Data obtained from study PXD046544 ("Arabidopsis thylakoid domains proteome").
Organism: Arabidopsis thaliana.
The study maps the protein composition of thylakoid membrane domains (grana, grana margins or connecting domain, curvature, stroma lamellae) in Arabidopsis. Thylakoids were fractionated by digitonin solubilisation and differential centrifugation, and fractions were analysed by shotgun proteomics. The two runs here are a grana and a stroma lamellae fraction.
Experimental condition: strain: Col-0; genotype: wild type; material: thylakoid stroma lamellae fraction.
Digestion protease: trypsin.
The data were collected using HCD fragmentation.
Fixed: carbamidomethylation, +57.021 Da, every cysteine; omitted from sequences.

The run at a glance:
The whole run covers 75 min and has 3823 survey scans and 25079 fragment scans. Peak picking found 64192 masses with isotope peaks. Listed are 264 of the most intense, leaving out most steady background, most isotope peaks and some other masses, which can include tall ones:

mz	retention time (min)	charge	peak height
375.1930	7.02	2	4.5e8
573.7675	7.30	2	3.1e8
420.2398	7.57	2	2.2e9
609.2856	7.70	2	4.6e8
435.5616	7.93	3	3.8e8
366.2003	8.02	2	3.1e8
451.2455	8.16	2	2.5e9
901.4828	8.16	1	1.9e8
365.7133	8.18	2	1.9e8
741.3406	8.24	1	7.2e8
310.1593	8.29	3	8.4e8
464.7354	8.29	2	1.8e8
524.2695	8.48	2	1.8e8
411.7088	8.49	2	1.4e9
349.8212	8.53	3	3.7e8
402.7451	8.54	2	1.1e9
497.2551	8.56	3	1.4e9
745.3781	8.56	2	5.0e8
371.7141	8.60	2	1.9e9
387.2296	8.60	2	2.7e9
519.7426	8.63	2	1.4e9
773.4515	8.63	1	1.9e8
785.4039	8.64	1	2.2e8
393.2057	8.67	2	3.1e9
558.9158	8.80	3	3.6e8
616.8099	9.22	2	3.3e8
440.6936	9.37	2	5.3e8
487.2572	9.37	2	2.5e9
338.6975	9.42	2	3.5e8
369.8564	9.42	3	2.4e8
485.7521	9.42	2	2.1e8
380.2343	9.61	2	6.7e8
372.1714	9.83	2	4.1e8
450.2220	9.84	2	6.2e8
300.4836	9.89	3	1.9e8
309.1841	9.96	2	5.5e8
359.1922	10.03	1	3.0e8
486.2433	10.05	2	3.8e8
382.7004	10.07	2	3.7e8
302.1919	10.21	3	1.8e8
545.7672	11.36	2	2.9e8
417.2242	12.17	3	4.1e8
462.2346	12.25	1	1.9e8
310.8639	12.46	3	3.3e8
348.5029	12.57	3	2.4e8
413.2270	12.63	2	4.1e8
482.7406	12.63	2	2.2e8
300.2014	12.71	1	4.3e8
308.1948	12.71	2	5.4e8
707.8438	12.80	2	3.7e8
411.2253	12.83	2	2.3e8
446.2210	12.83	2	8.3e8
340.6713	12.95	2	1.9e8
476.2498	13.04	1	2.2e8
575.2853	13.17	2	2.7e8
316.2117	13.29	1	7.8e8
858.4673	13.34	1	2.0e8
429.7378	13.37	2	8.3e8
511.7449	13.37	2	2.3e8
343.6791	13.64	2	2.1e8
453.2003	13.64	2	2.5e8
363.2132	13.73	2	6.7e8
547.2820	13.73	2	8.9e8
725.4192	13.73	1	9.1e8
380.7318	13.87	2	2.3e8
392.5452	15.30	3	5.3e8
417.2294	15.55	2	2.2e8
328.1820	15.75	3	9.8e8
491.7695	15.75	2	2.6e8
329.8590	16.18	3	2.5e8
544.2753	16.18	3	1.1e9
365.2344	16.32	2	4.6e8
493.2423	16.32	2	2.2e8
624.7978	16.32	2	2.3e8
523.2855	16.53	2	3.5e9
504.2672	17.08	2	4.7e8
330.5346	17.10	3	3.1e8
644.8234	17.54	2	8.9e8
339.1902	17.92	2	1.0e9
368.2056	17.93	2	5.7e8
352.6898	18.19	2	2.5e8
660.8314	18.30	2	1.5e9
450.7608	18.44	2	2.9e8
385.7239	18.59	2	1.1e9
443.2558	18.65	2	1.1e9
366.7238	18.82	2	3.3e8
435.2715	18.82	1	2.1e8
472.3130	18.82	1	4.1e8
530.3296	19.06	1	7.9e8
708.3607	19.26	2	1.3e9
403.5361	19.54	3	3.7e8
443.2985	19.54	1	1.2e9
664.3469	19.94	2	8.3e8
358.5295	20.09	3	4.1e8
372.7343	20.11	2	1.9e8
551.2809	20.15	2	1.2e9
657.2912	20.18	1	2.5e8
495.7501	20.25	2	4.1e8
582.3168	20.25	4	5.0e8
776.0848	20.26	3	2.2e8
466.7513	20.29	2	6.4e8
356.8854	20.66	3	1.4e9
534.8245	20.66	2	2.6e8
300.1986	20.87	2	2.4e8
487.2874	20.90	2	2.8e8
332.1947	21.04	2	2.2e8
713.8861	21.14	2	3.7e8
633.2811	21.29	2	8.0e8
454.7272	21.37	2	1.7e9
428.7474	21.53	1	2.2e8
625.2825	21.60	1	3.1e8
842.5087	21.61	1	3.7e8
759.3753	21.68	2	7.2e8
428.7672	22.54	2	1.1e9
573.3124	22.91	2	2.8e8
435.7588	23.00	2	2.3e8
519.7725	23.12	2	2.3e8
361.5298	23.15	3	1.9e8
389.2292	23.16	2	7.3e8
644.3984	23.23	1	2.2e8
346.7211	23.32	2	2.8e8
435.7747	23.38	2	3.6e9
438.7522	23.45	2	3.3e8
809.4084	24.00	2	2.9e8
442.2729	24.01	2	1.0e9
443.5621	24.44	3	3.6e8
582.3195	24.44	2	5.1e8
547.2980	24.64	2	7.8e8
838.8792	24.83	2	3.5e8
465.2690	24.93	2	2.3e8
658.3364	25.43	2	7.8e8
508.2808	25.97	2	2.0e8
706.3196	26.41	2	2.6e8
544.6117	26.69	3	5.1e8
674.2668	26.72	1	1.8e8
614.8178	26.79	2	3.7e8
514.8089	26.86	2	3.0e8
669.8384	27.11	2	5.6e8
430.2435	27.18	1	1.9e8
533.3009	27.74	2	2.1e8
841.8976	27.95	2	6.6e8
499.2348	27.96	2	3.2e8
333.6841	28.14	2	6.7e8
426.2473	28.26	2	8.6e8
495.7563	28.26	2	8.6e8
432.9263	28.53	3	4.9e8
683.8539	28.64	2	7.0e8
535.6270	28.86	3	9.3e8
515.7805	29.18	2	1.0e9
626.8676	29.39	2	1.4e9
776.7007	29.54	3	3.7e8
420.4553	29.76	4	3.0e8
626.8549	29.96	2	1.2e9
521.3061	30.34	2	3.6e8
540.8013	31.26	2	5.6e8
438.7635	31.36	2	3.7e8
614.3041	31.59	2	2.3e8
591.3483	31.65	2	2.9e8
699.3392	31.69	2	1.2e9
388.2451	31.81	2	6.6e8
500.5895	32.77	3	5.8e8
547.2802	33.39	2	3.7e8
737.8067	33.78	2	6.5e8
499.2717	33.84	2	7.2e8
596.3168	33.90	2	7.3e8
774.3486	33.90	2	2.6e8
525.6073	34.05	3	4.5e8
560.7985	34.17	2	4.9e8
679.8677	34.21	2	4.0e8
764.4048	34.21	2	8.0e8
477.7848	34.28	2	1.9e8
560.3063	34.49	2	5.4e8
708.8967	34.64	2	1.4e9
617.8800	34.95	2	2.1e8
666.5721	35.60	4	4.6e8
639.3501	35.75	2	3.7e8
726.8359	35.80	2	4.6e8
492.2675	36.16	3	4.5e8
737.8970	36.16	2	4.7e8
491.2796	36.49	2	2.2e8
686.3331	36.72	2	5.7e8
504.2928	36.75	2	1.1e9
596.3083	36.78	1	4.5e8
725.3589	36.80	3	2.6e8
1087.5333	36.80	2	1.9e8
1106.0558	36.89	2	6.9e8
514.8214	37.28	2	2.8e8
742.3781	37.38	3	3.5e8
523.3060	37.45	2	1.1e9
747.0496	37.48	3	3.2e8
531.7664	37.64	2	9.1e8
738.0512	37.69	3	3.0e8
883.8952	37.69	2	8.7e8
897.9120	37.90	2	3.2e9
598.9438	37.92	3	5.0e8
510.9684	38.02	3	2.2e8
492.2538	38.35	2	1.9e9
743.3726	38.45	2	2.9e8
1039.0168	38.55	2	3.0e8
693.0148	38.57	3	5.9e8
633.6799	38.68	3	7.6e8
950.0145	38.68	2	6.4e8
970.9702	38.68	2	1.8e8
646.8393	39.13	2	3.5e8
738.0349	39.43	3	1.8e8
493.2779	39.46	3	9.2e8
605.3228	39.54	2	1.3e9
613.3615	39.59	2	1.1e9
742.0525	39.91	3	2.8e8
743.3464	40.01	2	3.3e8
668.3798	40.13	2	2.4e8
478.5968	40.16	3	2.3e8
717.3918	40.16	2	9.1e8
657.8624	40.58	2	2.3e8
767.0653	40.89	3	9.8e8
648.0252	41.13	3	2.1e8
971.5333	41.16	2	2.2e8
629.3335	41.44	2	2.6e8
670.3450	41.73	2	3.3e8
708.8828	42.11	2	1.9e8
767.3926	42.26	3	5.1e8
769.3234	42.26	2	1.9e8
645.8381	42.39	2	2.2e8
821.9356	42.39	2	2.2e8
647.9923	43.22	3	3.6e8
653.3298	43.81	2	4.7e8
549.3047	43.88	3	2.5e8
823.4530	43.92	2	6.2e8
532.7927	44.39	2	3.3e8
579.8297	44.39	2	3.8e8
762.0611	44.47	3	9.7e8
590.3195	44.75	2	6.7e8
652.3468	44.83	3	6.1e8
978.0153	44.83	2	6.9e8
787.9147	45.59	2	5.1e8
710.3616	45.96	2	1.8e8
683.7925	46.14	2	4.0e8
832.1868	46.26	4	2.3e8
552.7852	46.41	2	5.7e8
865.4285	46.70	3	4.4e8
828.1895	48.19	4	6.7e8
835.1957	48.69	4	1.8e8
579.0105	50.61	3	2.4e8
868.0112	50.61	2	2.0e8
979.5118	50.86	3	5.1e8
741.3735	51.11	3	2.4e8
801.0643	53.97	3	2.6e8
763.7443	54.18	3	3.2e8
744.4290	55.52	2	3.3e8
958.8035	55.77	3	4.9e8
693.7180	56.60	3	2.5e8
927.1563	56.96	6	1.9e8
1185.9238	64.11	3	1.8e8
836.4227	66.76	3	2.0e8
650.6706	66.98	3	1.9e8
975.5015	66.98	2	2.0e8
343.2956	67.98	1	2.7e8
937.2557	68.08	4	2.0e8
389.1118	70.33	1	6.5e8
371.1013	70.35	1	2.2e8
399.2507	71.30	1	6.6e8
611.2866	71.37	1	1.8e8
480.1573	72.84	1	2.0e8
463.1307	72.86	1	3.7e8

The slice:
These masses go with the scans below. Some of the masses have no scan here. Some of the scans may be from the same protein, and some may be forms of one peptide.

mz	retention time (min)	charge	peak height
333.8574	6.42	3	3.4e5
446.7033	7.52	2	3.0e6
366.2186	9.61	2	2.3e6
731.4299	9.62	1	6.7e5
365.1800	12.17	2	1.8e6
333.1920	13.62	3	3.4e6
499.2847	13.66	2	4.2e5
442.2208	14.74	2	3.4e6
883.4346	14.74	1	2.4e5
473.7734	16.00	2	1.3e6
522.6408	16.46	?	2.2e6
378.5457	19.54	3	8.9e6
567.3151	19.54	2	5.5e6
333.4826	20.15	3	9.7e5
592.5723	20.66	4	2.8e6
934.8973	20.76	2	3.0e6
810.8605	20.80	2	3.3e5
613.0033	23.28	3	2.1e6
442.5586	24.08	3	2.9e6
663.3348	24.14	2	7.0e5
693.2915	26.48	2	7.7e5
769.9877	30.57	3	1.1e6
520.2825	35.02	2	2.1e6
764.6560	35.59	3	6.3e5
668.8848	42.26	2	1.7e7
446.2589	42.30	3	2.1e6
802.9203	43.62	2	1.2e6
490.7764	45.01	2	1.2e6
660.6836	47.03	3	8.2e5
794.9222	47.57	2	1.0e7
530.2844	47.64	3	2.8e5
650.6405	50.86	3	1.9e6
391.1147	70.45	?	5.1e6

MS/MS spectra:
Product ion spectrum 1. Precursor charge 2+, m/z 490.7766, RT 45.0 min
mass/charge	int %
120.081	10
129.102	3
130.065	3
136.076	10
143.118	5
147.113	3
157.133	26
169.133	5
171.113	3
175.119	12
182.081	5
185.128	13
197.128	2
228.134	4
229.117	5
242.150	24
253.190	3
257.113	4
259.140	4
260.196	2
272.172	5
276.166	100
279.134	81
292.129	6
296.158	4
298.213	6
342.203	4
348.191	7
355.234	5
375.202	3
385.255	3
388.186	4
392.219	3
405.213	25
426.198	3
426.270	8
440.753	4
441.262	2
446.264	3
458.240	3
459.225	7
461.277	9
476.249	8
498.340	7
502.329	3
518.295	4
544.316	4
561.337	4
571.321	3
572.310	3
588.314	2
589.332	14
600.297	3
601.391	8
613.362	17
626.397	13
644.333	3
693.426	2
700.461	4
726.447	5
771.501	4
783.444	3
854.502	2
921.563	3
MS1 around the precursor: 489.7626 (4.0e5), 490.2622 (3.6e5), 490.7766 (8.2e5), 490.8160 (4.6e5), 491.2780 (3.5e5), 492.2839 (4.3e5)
Ion assignments:
- y1 +Y, 182.08
- y2 +P, 279.13
- y3 +L, 392.22
- b2 +AI, 185.13
- b3 +I, 298.21
- b4 +Q, 426.27
- b5 +Y, 589.33
- b5-H2O, 571.32
- b5-NH3, 572.31
- a2, 157.13
- a5, 561.34
- internal IIQ, 355.23
- internal IQY, 405.21
- internal IIQY, 518.30
- immonium Y, 136.08
Possible peptides:
1. AIIQYLPY [confident]
Source protein: NAD(P)H-quinone oxidoreductase subunit H, chloroplastic (ndhH, P56753)

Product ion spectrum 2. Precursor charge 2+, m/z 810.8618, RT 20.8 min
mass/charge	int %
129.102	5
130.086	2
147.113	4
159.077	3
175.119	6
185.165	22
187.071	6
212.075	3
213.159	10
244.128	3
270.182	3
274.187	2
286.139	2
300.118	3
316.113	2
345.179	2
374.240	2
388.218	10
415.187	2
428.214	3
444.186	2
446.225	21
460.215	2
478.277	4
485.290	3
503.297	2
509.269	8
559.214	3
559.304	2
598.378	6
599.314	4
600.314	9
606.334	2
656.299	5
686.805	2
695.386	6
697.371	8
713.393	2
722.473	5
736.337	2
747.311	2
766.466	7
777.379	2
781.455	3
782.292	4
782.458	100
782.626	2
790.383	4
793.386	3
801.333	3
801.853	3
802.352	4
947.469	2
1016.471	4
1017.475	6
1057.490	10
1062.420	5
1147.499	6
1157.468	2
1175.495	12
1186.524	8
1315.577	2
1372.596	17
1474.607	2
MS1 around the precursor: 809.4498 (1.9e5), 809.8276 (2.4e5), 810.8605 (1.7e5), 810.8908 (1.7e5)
Ion assignments:
- y1 +K, 147.11
- y4 +PSD, 446.23
- y5 +L, 559.30
- b4, 444.19
- b5 +D, 559.21
- b7 +LE, 801.33
- b9 +CT, 1062.42
- b10 +L, 1175.50
- b13 +PSD, 1474.61
- y1-H2O, 129.10
- y1-NH3, 130.09
- y2-H2O, 244.13
- y4-H2O, 428.21
- b10-H2O, 1157.47
- a10, 1147.50
- precursor-H2O^2, 801.85
- precursor-NH3^2, 802.35
Possible peptides:
1. RGDDDLECTLPSDK [fairly confident]
Source protein: Magnesium transporter MRS2-11, chloroplastic (MRS2-11, Q058N4)

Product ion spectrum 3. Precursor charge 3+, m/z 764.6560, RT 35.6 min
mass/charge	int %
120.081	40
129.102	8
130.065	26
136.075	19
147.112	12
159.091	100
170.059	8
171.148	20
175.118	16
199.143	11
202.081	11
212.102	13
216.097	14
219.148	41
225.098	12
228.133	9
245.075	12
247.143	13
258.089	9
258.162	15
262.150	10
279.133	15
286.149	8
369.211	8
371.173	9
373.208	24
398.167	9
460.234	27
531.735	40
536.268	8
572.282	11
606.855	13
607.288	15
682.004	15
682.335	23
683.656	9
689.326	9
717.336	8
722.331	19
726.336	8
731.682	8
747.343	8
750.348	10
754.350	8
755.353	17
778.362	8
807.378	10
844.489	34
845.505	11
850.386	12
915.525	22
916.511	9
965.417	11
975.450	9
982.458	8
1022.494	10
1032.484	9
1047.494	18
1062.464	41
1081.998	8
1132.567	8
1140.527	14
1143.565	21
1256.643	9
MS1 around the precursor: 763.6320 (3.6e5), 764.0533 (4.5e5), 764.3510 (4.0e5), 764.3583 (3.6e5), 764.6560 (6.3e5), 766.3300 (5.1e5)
Ion assignments:
- y1 +R, 175.12
- y4 +PGM, 460.23
- y6 +DF, 722.33
- y7 +Q, 850.39
- y8 +D, 965.42
- y9 +P, 1062.46
- y9^2, 531.74
- b2 +DE, 245.08
- internal PCI, 371.17
- immonium F, 120.08
Possible peptides:
1. DEDQPCIVGSEPDQDFPGMR [fairly confident]
Source protein: Zeaxanthin epoxidase, chloroplastic (ZEP, Q9FGC7)

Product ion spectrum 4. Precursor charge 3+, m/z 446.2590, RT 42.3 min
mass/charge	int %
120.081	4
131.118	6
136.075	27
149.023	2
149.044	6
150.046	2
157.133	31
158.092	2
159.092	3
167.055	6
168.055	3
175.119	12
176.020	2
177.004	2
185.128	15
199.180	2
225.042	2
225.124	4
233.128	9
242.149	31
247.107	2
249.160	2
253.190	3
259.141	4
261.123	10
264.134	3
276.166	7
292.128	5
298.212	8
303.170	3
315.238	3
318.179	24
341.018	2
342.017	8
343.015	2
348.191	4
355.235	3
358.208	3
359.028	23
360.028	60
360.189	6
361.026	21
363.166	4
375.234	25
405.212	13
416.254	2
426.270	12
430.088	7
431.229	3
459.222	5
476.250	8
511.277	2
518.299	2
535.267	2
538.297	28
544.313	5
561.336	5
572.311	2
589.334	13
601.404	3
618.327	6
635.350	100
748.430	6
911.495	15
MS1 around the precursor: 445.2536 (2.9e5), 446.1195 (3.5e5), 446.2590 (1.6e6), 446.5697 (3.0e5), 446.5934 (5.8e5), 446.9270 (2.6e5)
Relative to scan 1, this peptide measures about 356.22 Da heavier. The peaks in common include that scan's b2, b3, b4 and b5. Shifted by that mass: that scan's y1 to 538.30 (y4 here), y2 to 635.35 (y5 here), y3 to 748.43 (y6 here).
Ion assignments:
- y1 +R, 175.12
- y2 +T, 276.17
- y3 +V, 375.23
- y4 +Y, 538.30
- y5 +P, 635.35
- y5^2, 318.18
- y6 +L, 748.43
- y7 +Y, 911.50
- b2 +AI, 185.13
- b3 +I, 298.21
- b4 +Q, 426.27
- b5 +Y, 589.33
- y1-NH3, 158.09
- y2-NH3, 259.14
- y3-NH3, 358.21
- y5-NH3, 618.33
- y8-H2O^2, 511.28
- b5-NH3, 572.31
- a2, 157.13
- a5, 561.34
- internal PY-CO, 233.13
- internal IQ, 242.15
- internal PY, 261.12
- internal QY-CO, 264.13
- internal QY, 292.13
- internal IIQ, 355.24
- internal PYV, 360.19
- internal IQY, 405.21
- internal IIQY, 518.30
- immonium Y, 136.08
Possible peptides:
1. AIIQYLPYVTR [confident]
Source protein: NAD(P)H-quinone oxidoreductase subunit H, chloroplastic (ndhH, P56753)

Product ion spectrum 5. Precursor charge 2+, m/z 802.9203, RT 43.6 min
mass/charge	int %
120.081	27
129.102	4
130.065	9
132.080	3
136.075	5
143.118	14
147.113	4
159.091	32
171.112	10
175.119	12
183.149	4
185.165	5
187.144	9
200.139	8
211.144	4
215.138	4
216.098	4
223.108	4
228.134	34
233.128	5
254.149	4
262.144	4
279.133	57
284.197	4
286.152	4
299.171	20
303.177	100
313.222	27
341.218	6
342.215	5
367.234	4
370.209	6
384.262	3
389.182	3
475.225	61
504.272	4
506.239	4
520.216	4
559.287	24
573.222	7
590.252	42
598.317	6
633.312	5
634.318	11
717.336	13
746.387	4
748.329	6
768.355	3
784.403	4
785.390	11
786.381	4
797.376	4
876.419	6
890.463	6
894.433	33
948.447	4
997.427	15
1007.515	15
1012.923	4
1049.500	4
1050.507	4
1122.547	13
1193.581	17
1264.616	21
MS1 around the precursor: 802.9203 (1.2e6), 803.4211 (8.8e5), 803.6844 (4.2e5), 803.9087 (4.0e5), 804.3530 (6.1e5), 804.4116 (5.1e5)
Ion assignments:
- y1 +K, 147.11
- y2 +D, 262.14
- y5 +GW[Oxidation]I, 634.32
- y6 +Y, 797.38
- y7 +P, 894.43
- y8 +L, 1007.52
- y9 +D, 1122.55
- y10 +A, 1193.58
- y11 +A, 1264.62
- y14^2 +GGI, 746.39
- b2 +IG, 171.11
- b3 +G, 228.13
- b4 +I, 341.22
- b7 +AAD, 598.32
- y1-H2O, 129.10
- y4-H2O, 559.29
- y7-H2O, 876.42
- a2, 143.12
- a3, 200.14
- a4, 313.22
- internal GGIA, 299.17
- internal PYGW[Oxidation], 520.22
- internal PYGW[Oxidation]ID, 748.33
- immonium Y, 136.08
- immonium W, 159.09
Possible peptides:
1. IGGIAADLPYGW[Oxidation]IDK [leaning]
Source protein: NAD(P)H-quinone oxidoreductase subunit H, chloroplastic (ndhH, P56753), if the peptide is right

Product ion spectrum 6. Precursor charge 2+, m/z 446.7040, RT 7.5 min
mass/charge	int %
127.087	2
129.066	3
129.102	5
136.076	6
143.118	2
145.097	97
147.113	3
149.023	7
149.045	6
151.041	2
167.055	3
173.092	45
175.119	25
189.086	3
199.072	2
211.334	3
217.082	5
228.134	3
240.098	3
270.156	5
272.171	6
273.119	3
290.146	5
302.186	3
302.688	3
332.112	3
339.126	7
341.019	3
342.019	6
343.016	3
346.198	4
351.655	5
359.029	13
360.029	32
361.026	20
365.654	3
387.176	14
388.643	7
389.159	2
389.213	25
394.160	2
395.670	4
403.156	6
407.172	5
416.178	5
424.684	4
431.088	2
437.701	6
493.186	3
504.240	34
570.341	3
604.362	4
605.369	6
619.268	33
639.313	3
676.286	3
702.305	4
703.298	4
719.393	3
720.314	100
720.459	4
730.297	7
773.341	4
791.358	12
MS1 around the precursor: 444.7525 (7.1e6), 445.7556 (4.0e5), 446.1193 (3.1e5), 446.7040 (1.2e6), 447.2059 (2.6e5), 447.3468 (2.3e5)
Ion assignments:
- y1 +R, 175.12
- y2 +D, 290.15
- y3 +V, 389.21
- y4 +D, 504.24
- y5 +D, 619.27
- y6 +T, 720.31
- y7 +A, 791.36
- b2 +TA, 173.09
- y2-NH3, 273.12
- y6-H2O, 702.31
- y6-H2O^2, 351.66
- y7-H2O, 773.34
- y7-H2O^2, 387.18
- a2, 145.10
- precursor-H2O^2, 437.70
- internal TD-CO, 189.09
- internal TD-H2O, 199.07
- internal TD, 217.08
Possible peptides:
1. TATDDVDR [confident]
Source protein: hypothetical protein (AXX17_At2g22160, A0A178VTP7)

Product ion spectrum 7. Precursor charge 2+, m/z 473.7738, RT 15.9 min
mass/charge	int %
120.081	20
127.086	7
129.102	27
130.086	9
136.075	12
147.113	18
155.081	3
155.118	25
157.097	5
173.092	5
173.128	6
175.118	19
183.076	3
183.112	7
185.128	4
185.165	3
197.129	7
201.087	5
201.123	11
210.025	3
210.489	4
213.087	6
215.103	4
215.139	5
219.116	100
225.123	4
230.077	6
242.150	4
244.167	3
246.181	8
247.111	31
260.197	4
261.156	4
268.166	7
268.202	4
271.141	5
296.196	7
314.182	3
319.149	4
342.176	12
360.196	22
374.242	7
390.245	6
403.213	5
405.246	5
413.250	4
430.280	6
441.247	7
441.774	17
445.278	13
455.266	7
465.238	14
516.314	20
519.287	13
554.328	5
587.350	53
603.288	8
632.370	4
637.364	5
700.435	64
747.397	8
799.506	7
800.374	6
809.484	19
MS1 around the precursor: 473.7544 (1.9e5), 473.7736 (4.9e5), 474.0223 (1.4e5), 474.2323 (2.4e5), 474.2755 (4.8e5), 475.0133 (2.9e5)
Ion assignments:
- y1 +K, 147.11
- y2 +V, 246.18
- y4 +GA, 374.24
- y5 +A, 445.28
- y6 +A, 516.31
- y7 +A, 587.35
- y8 +I, 700.44
- y9 +V, 799.51
- b2 +M[Oxidation]V, 247.11
- b3 +I, 360.20
- y1-H2O, 129.10
- y1-NH3, 130.09
- b2-CH4SO, 183.11
- b3-CH4SO, 296.20
- b8-CH4SO, 637.36
- a2, 219.12
- precursor-CH4SO^2, 441.77
- internal IA, 185.13
- internal AAAG, 271.14
Possible peptides:
1. M[Oxidation]VIAAAGAVK [confident]
Source protein: Probable mitochondrial-processing peptidase subunit beta, mitochondrial (MPPbeta, Q42290)

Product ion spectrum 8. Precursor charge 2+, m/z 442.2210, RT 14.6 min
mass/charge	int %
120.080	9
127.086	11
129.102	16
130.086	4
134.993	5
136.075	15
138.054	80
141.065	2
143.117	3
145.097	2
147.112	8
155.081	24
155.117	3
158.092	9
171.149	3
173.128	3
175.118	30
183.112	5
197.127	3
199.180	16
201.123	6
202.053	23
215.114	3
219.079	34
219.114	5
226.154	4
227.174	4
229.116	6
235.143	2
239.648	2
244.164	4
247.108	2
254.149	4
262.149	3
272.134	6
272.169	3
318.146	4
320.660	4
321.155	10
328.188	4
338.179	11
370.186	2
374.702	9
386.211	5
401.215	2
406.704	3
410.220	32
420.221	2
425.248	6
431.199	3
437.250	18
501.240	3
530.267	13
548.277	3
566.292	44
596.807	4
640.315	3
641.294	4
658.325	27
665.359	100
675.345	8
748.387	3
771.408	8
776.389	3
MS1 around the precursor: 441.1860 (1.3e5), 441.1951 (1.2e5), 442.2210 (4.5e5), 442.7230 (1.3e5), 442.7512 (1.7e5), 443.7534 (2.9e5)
Ion assignments:
- y1 +R, 175.12
- y2 +Y, 338.18
- y3 +V, 437.25
- y4 +E, 566.29
- y5 +V, 665.36
- y6^2 +M[Oxidation], 406.70
- b2 +AM[Oxidation], 219.08
- b3 +V, 318.15
- y1-NH3, 158.09
- y2-NH3, 321.16
- y3-NH3, 420.22
- y4-H2O, 548.28
- y6-CH4SO^2, 374.70
- b2-CH4SO, 155.08
- b3-CH4SO, 254.15
- precursor-CH4SO^2, 410.22
- internal VE-CO, 201.12
- internal M[Oxidation]V-CO, 219.11
- internal VE, 229.12
- internal M[Oxidation]V, 247.11
- internal VEV, 328.19
- immonium Y, 136.08
Possible peptides:
1. AM[Oxidation]VEVYR [confident]
Source protein: hypothetical protein (AXX17_At2g22160, A0A178VTP7)

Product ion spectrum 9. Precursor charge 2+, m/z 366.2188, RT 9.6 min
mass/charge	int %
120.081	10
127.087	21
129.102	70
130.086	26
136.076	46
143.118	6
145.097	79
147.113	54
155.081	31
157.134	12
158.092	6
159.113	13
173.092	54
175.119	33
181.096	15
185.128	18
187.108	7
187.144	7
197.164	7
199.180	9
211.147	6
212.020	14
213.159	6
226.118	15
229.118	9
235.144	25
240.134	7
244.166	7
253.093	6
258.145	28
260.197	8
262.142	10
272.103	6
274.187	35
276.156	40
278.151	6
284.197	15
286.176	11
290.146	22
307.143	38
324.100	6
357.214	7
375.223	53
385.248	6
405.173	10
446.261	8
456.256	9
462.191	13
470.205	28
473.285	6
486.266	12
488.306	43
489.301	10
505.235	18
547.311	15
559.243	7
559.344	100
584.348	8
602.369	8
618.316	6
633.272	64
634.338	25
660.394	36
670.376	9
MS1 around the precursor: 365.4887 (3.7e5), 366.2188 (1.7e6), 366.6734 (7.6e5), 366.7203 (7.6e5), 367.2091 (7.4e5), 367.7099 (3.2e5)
Ion assignments:
- y1 +K, 147.11
- y2 +E, 276.16
- y3 +V, 375.22
- y4 +L, 488.31
- y5 +A, 559.34
- y6 +T, 660.39
- b2 +AT, 173.09
- b4 +AL, 357.21
- y1-H2O, 129.10
- y1-NH3, 130.09
- y2-H2O, 258.15
- b2-H2O, 155.08
- b3-H2O, 226.12
- a2, 145.10
- internal AL-CO, 157.13
- internal AL, 185.13
- internal LV, 213.16
- internal VE, 229.12
- internal ALV, 284.20
- internal TAL, 286.18
Possible peptides:
1. ATALVEK [confident]
Source protein: Zeaxanthin epoxidase, chloroplastic (ZEP, Q9FGC7)

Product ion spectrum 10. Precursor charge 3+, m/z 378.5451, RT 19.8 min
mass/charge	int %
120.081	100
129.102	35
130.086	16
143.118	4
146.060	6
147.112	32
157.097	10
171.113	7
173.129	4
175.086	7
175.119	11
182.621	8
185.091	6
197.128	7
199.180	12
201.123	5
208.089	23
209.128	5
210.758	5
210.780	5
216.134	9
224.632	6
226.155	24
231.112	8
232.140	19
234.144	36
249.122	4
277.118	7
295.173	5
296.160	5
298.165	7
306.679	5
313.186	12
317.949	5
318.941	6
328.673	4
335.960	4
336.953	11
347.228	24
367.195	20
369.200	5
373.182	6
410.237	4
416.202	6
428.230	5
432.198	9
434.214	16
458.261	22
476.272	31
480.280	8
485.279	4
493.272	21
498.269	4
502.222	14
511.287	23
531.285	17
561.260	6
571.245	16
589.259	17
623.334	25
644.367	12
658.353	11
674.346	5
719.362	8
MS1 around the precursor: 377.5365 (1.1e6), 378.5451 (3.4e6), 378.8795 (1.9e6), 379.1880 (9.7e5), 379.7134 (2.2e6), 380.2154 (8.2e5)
Ion assignments:
- y1 +K, 147.11
- y2 +S, 234.14
- y3 +L, 347.23
- y4 +E, 476.27
- y5 +F, 623.33
- b2 +KP, 226.16
- b3 +S, 313.19
- b3^2, 157.10
- b4 +P, 410.24
- b5 +T, 511.29
- b6 +F, 658.35
- y1-H2O, 129.10
- y1-NH3, 130.09
- y2-H2O, 216.13
- y4-H2O, 458.26
- b2-NH3, 209.13
- b3-H2O, 295.17
- b3-NH3, 296.16
- b5-H2O, 493.27
- internal LS-CO, 173.13
- internal PS, 185.09
- internal LS, 201.12
- internal TF-H2O, 231.11
- internal TF, 249.12
- internal FE, 277.12
- immonium F, 120.08
Possible peptides:
1. KPSPTFELSK [confident]
Source protein: NAD(P)H-quinone oxidoreductase subunit H, chloroplastic (ndhH, P56753)

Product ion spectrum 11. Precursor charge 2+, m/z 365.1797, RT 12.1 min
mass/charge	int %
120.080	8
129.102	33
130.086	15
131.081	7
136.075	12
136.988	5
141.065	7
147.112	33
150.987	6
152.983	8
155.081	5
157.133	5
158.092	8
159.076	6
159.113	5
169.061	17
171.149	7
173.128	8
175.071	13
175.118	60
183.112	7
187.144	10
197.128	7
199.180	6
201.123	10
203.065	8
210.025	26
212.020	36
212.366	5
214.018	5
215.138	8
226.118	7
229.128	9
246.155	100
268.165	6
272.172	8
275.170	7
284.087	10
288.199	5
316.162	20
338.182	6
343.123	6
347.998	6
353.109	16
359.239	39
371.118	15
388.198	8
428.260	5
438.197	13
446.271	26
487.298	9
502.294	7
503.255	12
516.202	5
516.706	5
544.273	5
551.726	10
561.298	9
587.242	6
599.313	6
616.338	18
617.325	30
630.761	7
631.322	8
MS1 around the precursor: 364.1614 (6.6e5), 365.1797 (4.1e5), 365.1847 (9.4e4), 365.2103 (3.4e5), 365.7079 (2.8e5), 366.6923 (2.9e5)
Ion assignments:
- y1 +R, 175.12
- y2 +A, 246.16
- y3 +L, 359.24
- y4 +S, 446.27
- y5 +D, 561.30
- b2 +[Gln->pyro-Glu]-QG, 169.06
- b3 +D, 284.09
- b4 +S, 371.12
- y1-NH3, 158.09
- y2-NH3, 229.13
- y4-H2O, 428.26
- y5-NH3, 544.27
- b4-H2O, 353.11
- a2, 141.07
- a4, 343.12
Possible peptides:
1. [Gln->pyro-Glu]-QGDSLAR [confident]
Source protein: NAD(P)H-quinone oxidoreductase subunit H, chloroplastic (ndhH, P56753)

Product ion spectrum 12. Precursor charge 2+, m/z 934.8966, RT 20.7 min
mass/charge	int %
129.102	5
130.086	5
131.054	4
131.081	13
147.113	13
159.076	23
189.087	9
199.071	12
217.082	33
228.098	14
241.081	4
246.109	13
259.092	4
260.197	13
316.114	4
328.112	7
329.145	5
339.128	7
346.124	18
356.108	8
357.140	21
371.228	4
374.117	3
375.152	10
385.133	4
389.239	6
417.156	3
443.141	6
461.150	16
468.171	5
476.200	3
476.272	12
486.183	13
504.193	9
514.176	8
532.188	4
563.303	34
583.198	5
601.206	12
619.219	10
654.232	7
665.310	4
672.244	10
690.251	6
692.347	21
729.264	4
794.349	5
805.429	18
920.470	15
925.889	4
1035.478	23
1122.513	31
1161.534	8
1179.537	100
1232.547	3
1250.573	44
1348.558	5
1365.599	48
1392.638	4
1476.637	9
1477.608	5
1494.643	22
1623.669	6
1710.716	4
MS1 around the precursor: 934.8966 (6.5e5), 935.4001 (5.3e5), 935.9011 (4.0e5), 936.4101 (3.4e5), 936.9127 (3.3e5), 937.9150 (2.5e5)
Ion assignments:
- y1 +K, 147.11
- y2 +I, 260.20
- y3 +E, 389.24
- y4 +S, 476.27
- y5 +S, 563.30
- y6 +E, 692.35
- y7 +L, 805.43
- y9 +DD, 1035.48
- y10 +S, 1122.51
- y11 +G, 1179.54
- y12 +A, 1250.57
- y13 +D, 1365.60
- y14 +E, 1494.64
- y16 +SE, 1710.72
- b2 +SA, 159.08
- b3 +S, 246.11
- b4 +E, 375.15
- b5 +E, 504.19
- b6 +D, 619.22
- b7 +A, 690.25
- y1-H2O, 129.10
- y1-NH3, 130.09
- y3-H2O, 371.23
- y11-H2O, 1161.53
- y14-H2O, 1476.64
- y14-NH3, 1477.61
- b3-H2O, 228.10
- b4-H2O, 357.14
- b5-H2O, 486.18
- b6-H2O, 601.21
- b7-H2O, 672.24
- b8-H2O, 729.26
- a2, 131.08
- a5, 476.20
- precursor-H2O^2, 925.89
- internal SE-CO, 189.09
- internal SE-H2O, 199.07
- internal SE, 217.08
- internal EE-H2O, 241.08
- internal EE, 259.09
- internal EDA, 316.11
- internal SEE-H2O, 328.11
- internal SEE, 346.12
- internal EED-H2O, 356.11
- internal EED, 374.12
- internal SEED, 461.15
Possible peptides:
1. SASEEDAGSDDLESSEIK [confident]
Source protein: hypothetical protein (AXX17_At2g22160, A0A178VTP7)

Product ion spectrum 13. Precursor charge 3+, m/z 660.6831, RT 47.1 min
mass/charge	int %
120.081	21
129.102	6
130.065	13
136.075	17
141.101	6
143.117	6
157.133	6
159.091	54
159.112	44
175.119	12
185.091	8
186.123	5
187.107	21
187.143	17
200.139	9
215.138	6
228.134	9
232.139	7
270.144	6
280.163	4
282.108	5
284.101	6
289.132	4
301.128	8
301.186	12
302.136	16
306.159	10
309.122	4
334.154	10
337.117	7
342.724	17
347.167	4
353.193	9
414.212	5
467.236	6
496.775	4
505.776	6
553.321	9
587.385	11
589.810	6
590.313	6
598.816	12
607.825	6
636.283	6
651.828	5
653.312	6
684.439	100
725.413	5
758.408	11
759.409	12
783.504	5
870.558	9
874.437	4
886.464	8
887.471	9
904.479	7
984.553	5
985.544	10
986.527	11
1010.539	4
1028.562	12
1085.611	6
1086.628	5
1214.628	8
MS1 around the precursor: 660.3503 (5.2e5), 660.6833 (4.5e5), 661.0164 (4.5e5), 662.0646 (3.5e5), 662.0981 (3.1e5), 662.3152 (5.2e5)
Ion assignments:
- y1 +R, 175.12
- y5, 587.39
- y6 +P, 684.44
- y6^2, 342.72
- y7 +V, 783.50
- y10 +TNS, 1085.61
- b2 +SV, 187.11
- b3 +D, 302.14
- y11-H2O^2, 607.83
- y16-H2O^2, 887.47
- a2, 159.11
- immonium F, 120.08
Possible peptides:
1. SVDPSLFM[Oxidation]TNSVPSLLVR as its M+2 isotope [fairly confident]
Source protein: Magnesium transporter MRS2-11, chloroplastic (MRS2-11, Q058N4)

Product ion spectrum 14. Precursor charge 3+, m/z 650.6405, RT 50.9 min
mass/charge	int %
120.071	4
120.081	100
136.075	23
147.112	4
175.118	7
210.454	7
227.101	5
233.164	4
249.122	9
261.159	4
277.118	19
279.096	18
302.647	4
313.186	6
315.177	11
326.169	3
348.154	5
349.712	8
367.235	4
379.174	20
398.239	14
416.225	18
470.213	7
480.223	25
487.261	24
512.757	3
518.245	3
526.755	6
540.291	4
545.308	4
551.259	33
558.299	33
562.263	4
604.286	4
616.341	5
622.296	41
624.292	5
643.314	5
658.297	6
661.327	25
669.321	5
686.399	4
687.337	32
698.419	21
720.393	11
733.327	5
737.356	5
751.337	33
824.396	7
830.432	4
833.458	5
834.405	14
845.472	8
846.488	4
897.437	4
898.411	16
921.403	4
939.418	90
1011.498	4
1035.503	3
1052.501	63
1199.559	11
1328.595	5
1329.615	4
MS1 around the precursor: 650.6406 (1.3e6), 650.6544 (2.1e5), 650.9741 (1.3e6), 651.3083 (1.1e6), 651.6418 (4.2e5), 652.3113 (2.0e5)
Ion assignments:
- y1 +R, 175.12
- y3 +GM[Oxidation], 379.17
- y4 +T, 480.22
- y5 +A, 551.26
- y6 +A, 622.30
- y7 +E, 751.34
- y8 +F, 898.41
- y9 +L, 1011.50
- b4, 562.26
- b5 +V, 661.33
- b6 +Y, 824.40
- b7 +D, 939.42
- b7^2, 470.21
- b8 +L, 1052.50
- b8^2, 526.76
- b9 +F, 1199.56
- y3-CH4SO, 315.18
- y4-CH4SO, 416.23
- y5-CH4SO, 487.26
- y6-CH4SO, 558.30
- y6-H2O, 604.29
- y6-H2O^2, 302.65
- y7-CH4SO, 687.34
- y7-H2O, 733.33
- y8-CH4SO, 834.41
- b5-H2O, 643.31
- b7-H2O, 921.40
- b8-NH3^2, 518.25
- internal LF-CO, 233.16
- internal EF-CO, 249.12
- internal LF, 261.16
- internal EF, 277.12
- internal YD, 279.10
- internal FEA, 348.15
- immonium F, 120.08
- immonium Y, 136.08
Possible peptides:
1. EREFVYDLFEAATGM[Oxidation]R [confident]
Source protein: NAD(P)H-quinone oxidoreductase subunit H, chloroplastic (ndhH, P56753)

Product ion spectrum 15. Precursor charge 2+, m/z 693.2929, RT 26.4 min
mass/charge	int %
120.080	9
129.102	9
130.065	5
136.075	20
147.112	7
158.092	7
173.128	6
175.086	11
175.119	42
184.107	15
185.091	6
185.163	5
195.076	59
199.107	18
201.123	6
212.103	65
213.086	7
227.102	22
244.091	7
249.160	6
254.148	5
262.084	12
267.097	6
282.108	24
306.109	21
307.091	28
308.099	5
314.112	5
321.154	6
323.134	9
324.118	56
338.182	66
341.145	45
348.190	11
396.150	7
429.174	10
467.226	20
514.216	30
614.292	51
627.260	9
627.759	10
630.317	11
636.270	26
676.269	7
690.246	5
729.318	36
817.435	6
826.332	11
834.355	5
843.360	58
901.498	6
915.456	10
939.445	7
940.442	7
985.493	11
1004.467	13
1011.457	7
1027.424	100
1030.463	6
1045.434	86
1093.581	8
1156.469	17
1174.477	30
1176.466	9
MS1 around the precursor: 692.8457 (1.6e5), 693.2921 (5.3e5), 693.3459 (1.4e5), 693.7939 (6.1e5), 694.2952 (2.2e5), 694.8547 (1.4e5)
Ion assignments:
- y1 +R, 175.12
- y2 +Y, 338.18
- y3 +E, 467.23
- y4 +F, 614.29
- y5 +D, 729.32
- y6 +N, 843.36
- y7 +W[Oxidation], 1045.43
- y8 +E, 1174.48
- y9^2 +P, 636.27
- b2 +NP, 212.10
- b3 +E, 341.15
- y1-NH3, 158.09
- y2-NH3, 321.15
- y6-NH3, 826.33
- y7-H2O, 1027.42
- y7-H2O^2, 514.22
- y8-H2O, 1156.47
- y9-H2O^2, 627.26
- y9-NH3^2, 627.76
- b2-NH3, 195.08
- b3-H2O, 323.13
- b3-NH3, 324.12
- a2, 184.11
- internal PE-CO, 199.11
- internal PE, 227.10
- internal PEW[Oxidation], 429.17
- immonium F, 120.08
- immonium Y, 136.08
Possible peptides:
1. NPEW[Oxidation]NDFEYR [fairly confident]
Source protein: NAD(P)H-quinone oxidoreductase subunit H, chloroplastic (ndhH, P56753)

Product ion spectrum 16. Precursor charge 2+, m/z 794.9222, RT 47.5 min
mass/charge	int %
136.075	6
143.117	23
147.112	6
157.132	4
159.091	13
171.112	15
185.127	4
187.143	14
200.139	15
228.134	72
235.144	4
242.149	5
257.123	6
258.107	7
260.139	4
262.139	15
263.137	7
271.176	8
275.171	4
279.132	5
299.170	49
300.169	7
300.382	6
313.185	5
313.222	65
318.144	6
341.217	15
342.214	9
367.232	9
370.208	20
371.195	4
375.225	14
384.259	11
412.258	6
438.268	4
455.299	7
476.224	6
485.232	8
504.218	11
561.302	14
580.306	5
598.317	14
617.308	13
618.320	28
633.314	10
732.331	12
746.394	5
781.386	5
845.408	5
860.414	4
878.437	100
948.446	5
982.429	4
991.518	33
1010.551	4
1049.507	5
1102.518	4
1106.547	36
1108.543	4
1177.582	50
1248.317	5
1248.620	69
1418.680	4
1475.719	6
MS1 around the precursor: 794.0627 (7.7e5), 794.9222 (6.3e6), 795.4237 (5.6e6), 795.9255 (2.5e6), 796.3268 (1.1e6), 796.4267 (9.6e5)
Ion assignments:
- y1 +K, 147.11
- y2 +D, 262.14
- y3 +I, 375.23
- y4 +W, 561.30
- y5 +G, 618.32
- y6 +Y, 781.39
- y7 +P, 878.44
- y8 +L, 991.52
- y9 +D, 1106.55
- y10 +A, 1177.58
- y11 +A, 1248.62
- b2 +IG, 171.11
- b3 +G, 228.13
- b4 +I, 341.22
- b5 +A, 412.26
- b7 +AD, 598.32
- b7-H2O, 580.31
- a2, 143.12
- a3, 200.14
- a4, 313.22
- a5, 384.26
- internal IA-CO, 157.13
- internal IA, 185.13
- internal GIA, 242.15
- internal AAD, 258.11
- internal GGIA, 299.17
- internal WI, 300.17
- internal GIAA, 313.19
- internal PYG, 318.14
- internal PYGW, 504.22
- internal PYGWI, 617.31
- internal PYGWID, 732.33
- immonium Y, 136.08
- immonium W, 159.09
Possible peptides:
1. IGGIAADLPYGWIDK [confident]
Source protein: NAD(P)H-quinone oxidoreductase subunit H, chloroplastic (ndhH, P56753)

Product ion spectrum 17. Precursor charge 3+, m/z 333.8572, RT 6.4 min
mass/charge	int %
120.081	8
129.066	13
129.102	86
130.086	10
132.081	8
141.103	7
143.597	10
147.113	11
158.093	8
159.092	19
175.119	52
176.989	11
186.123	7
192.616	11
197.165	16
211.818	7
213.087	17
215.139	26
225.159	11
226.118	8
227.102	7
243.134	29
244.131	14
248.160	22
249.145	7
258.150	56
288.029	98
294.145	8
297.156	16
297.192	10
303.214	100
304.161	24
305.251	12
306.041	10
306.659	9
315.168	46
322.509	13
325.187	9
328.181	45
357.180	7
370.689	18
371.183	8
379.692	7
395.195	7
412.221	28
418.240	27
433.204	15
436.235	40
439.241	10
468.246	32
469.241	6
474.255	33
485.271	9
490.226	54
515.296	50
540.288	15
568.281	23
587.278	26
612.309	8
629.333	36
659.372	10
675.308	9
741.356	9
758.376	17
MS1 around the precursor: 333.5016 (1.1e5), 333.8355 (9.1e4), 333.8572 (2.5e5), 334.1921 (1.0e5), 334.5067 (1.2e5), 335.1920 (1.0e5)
Ion assignments:
- y1 +R, 175.12
- y2 +K, 303.21
- y3 +D, 418.24
- y4 +P, 515.30
- y4^2, 258.15
- y5 +N, 629.33
- y5^2, 315.17
- y6 +E, 758.38
- y6^2, 379.69
- y7^2 +L, 436.24
- b4, 485.27
- y1-NH3, 158.09
- y2-NH3^2, 143.60
- y4-H2O^2, 249.15
- y5-NH3, 612.31
- y5-NH3^2, 306.66
- y6-NH3, 741.36
- y6-H2O^2, 370.69
- y6-NH3^2, 371.18
- b2-NH3, 225.16
- b4-NH3, 468.25
- precursor-NH3^3, 328.18
- internal PD, 213.09
- internal LE-CO, 215.14
- internal LE, 243.13
- internal DK, 244.13
Possible peptides:
1. KLENPDKR [confident]
Source protein: Probable mitochondrial-processing peptidase subunit beta, mitochondrial (MPPbeta, Q42290)

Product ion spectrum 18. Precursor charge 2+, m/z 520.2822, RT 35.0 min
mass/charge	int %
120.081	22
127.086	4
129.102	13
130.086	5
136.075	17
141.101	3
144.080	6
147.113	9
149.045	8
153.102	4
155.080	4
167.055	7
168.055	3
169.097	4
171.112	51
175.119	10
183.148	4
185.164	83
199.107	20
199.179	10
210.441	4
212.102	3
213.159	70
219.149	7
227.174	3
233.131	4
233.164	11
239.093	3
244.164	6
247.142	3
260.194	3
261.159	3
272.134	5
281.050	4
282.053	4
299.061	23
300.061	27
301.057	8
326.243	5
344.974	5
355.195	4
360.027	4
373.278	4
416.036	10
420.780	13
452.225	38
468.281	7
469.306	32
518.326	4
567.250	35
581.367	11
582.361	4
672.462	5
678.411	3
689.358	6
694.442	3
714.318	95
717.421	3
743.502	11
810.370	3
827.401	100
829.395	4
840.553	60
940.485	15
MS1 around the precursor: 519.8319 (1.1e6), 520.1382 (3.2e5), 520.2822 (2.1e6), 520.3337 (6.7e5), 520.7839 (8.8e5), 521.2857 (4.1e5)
Ion assignments:
- y1 +R, 175.12
- y3 +YN, 452.23
- y4 +D, 567.25
- y5 +F, 714.32
- y6 +I, 827.40
- y7 +L, 940.49
- b2 +VL, 213.16
- b3 +I, 326.24
- y2-NH3, 272.13
- y6-NH3, 810.37
- a2, 185.16
- internal LI-CO, 199.18
- internal LI, 227.17
- internal IF-CO, 233.16
- internal IF, 261.16
- immonium F, 120.08
- immonium Y, 136.08
Possible peptides:
1. VLIFDYNR [confident]
Source protein: Magnesium transporter MRS2-11, chloroplastic (MRS2-11, Q058N4)
Probably mixed in: TPPASVLLLK [z=2] - y1 147.11, b2 199.11, y2 260.19, y3 373.28, y6 672.46, y7 743.50, y8 840.55

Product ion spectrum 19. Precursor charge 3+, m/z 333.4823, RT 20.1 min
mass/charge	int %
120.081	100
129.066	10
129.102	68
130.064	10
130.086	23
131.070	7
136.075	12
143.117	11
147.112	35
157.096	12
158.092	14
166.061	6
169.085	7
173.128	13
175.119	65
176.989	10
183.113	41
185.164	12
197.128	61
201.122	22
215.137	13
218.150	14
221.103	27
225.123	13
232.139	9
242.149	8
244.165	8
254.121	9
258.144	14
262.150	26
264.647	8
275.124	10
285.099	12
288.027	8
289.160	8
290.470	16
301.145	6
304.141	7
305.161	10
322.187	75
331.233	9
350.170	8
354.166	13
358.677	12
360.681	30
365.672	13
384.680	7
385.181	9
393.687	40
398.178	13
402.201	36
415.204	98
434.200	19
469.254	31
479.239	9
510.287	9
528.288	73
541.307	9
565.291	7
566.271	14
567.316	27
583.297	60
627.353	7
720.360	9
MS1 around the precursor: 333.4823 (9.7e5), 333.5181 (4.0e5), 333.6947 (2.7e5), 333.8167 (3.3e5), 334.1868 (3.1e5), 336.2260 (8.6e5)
Ion assignments:
- y1 +R, 175.12
- y2 +F, 322.19
- y3 +F, 469.25
- y4 +N, 583.30
- y5 +H, 720.36
- y5^2, 360.68
- y6^2 +M[Oxidation], 434.20
- y1-NH3, 158.09
- y2-NH3, 305.16
- y4-H2O, 565.29
- y4-NH3, 566.27
- y6-CH4SO^2, 402.20
- immonium F, 120.08
Possible peptides:
1. MM[Oxidation]HNFFR [fairly confident]
2. M[Oxidation]MHNFFR [doubtful]
These differ only in where the modification sits.
Source protein: NAD(P)H-quinone oxidoreductase subunit H, chloroplastic (ndhH, P56753)

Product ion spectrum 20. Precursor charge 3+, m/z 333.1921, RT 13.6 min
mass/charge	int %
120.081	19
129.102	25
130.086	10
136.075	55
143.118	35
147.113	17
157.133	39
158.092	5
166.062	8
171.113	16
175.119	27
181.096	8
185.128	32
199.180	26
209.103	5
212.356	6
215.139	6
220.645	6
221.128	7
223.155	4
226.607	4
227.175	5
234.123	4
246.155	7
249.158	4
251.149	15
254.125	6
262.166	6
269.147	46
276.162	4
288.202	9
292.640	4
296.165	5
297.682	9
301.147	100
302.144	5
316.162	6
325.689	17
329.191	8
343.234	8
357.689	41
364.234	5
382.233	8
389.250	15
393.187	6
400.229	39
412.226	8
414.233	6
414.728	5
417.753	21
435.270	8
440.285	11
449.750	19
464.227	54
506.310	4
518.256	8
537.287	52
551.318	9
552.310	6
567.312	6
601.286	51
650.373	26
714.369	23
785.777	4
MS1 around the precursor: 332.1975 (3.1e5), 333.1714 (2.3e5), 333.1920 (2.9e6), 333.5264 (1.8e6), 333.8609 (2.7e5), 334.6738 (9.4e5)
Ion assignments:
- y1 +R, 175.12
- y2 +A, 246.16
- y3 +M[Oxidation], 393.19
- y4 +A, 464.23
- y5 +H, 601.29
- y5^2, 301.15
- y6 +I, 714.37
- y6^2, 357.69
- y7^2 +I, 414.23
- y8^2 +A, 449.75
- b2 +VA, 171.11
- b8^2, 412.23
- y1-NH3, 158.09
- y3-CH4SO, 329.19
- y4-CH4SO, 400.23
- y5-CH4SO, 537.29
- y5-CH4SO^2, 269.15
- y6-CH4SO, 650.37
- y6-CH4SO^2, 325.69
- y7-CH4SO^2, 382.23
- y8-CH4SO^2, 417.75
- a2, 143.12
- internal IIH, 364.23
- internal AIIH, 435.27
Possible peptides:
1. VAIIHAM[Oxidation]AR [confident]
Source protein: Zeaxanthin epoxidase, chloroplastic (ZEP, Q9FGC7)

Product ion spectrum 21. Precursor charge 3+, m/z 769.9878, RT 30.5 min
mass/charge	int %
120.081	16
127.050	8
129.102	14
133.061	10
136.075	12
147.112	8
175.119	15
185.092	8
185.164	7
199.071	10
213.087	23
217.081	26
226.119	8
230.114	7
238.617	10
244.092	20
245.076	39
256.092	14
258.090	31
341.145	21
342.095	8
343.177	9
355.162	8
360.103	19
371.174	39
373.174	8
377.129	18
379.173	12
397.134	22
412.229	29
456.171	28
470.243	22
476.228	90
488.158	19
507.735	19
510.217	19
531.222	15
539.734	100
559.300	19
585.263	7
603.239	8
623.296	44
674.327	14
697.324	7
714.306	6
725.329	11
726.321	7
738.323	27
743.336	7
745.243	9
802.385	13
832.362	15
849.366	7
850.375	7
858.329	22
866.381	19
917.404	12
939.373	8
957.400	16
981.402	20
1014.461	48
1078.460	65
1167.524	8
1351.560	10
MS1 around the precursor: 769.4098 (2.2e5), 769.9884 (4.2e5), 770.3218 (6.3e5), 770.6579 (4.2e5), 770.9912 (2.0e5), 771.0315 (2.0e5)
Relative to scan 3, this peptide measures about 16.00 Da heavier. The peaks in common include that scan's b2 and y1. Moved by the same mass: that scan's y4 to 476.23, y6 to 738.32, y7 to 866.38, y8 to 981.40, y9 to 1078.46.
Ion assignments:
- y1 +R, 175.12
- y3 +GM[Oxidation], 379.17
- y4 +P, 476.23
- y4^2, 238.62
- y5 +F, 623.30
- y6 +D, 738.32
- y7 +Q, 866.38
- y8 +D, 981.40
- y9 +P, 1078.46
- y9^2, 539.73
- y12 +GSE, 1351.56
- b2 +DE, 245.08
- b3 +D, 360.10
- b4 +Q, 488.16
- b6 +PC, 745.24
- b7 +I, 858.33
- b8 +V, 957.40
- y4-CH4SO, 412.23
- y5-CH4SO, 559.30
- y6-CH4SO, 674.33
- y7-CH4SO, 802.39
- y8-CH4SO, 917.40
- y9-CH4SO, 1014.46
- y9-CH4SO^2, 507.74
- y9-NH3^2, 531.22
- b3-H2O, 342.10
- a2, 217.08
- internal PD-CO, 185.09
- internal PD, 213.09
- internal QP, 226.12
- internal DQ, 244.09
- internal PC, 258.09
- internal DQP, 341.15
- internal PCI, 371.17
- internal VGSE, 373.17
- internal PDQD, 456.17
- internal PCIV, 470.24
- internal PDQDF, 603.24
- immonium F, 120.08
Possible peptides:
1. DEDQPCIVGSEPDQDFPGM[Oxidation]R [confident]
Source protein: Zeaxanthin epoxidase, chloroplastic (ZEP, Q9FGC7)

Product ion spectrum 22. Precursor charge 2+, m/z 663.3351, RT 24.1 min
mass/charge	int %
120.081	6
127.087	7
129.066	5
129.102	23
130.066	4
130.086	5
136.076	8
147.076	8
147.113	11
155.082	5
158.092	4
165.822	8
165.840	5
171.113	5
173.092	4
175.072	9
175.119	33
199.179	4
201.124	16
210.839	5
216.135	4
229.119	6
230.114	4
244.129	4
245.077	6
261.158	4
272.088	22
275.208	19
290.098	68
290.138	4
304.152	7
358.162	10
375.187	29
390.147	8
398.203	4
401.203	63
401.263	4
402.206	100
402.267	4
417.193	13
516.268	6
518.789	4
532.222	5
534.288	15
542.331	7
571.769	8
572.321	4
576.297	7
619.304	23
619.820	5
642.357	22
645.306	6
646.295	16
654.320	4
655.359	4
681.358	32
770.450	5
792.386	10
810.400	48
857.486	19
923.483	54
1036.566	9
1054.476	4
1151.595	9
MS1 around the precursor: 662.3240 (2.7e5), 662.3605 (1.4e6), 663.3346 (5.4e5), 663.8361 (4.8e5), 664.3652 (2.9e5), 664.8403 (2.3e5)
Ion assignments:
- y1 +K, 147.11
- y2 +K, 275.21
- y5 +GSD, 534.29
- y6 +F, 681.36
- y7 +E, 810.40
- y8 +I, 923.48
- y9 +I, 1036.57
- y9^2, 518.79
- y10 +D, 1151.60
- y10^2, 576.30
- y11^2 +S, 619.82
- b2 +SS, 175.07
- b3 +D, 290.10
- b5 +II, 516.27
- b6 +E, 645.31
- b7 +F, 792.39
- y1-H2O, 129.10
- y1-NH3, 130.09
- b3-H2O, 272.09
- a2, 147.08
- precursor-H2O^2, 654.32
- internal DI-CO, 201.12
- internal DK-CO, 216.14
- internal DI, 229.12
- internal DK, 244.13
- immonium F, 120.08
Possible peptides:
1. SSDIIEFGSDKK [confident]
Source protein: Zeaxanthin epoxidase, chloroplastic (ZEP, Q9FGC7)

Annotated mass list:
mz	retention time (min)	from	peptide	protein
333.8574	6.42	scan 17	KLENPDKR	MPPbeta
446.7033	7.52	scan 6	TATDDVDR	hypothetical protein (A0A178VTP7)
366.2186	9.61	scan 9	ATALVEK	ZEP
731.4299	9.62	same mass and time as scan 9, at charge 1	ATALVEK	ZEP
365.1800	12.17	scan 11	[Gln->pyro-Glu]-QGDSLAR	ndhH
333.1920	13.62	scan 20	VAIIHAM[Oxidation]AR	ZEP
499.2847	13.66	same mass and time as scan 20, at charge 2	VAIIHAM[Oxidation]AR	ZEP
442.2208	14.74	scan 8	AM[Oxidation]VEVYR	hypothetical protein (A0A178VTP7)
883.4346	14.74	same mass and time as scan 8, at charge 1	AM[Oxidation]VEVYR	hypothetical protein (A0A178VTP7)
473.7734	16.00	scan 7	M[Oxidation]VIAAAGAVK	MPPbeta
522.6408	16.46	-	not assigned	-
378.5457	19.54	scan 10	KPSPTFELSK	ndhH
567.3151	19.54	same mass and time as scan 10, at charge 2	KPSPTFELSK	ndhH
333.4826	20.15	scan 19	MM[Oxidation]HNFFR (site uncertain)	ndhH
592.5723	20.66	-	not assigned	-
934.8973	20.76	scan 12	SASEEDAGSDDLESSEIK	hypothetical protein (A0A178VTP7)
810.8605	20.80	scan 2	RGDDDLECTLPSDK	MRS2-11
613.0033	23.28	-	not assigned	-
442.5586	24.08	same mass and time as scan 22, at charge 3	SSDIIEFGSDKK	ZEP
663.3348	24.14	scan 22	SSDIIEFGSDKK	ZEP
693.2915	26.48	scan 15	NPEW[Oxidation]NDFEYR	ndhH
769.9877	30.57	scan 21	DEDQPCIVGSEPDQDFPGM[Oxidation]R	ZEP
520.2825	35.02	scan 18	VLIFDYNR	MRS2-11
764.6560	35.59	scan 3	DEDQPCIVGSEPDQDFPGMR	ZEP
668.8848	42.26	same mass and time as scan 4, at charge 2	AIIQYLPYVTR	ndhH
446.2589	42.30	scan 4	AIIQYLPYVTR	ndhH
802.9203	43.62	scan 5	IGGIAADLPYGW[Oxidation]IDK (uncertain)	ndhH, if the peptide is right
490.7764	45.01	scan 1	AIIQYLPY	ndhH
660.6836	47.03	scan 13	SVDPSLFM[Oxidation]TNSVPSLLVR as its M+2 isotope	MRS2-11
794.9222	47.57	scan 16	IGGIAADLPYGWIDK	ndhH
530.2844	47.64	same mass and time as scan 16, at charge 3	IGGIAADLPYGWIDK	ndhH
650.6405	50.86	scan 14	EREFVYDLFEAATGM[Oxidation]R	ndhH
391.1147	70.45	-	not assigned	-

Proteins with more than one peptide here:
- Scans 1, 4, 10, 11, 14, 15, 16 and 19: 8 peptides of NAD(P)H-quinone oxidoreductase subunit H, chloroplastic (ndhH, P56753). These scans cover residues 59-69, 137-174, 254-260, 300-309 and 314-323 of its 393 residues. Scan 5 may belong here too.
- Scans 2, 13 and 18: 3 peptides of Magnesium transporter MRS2-11, chloroplastic (MRS2-11, Q058N4). These scans cover residues 164-181, 201-208 and 326-339 of its 459 residues.
- Scans 3, 9, 20, 21 and 22: 4 peptides of Zeaxanthin epoxidase, chloroplastic (ZEP, Q9FGC7). These scans cover residues 61-67, 431-439, 553-572 and 627-638 of its 667 residues.
- Scans 6, 8 and 12: 3 peptides of hypothetical protein (AXX17_At2g22160, A0A178VTP7). These scans cover residues 138-145 and 200-224 of its 230 residues.
- Scans 7 and 17: 2 peptides of Probable mitochondrial-processing peptidase subunit beta, mitochondrial (MPPbeta, Q42290). These scans cover residues 67-74 and 279-288 of its 531 residues.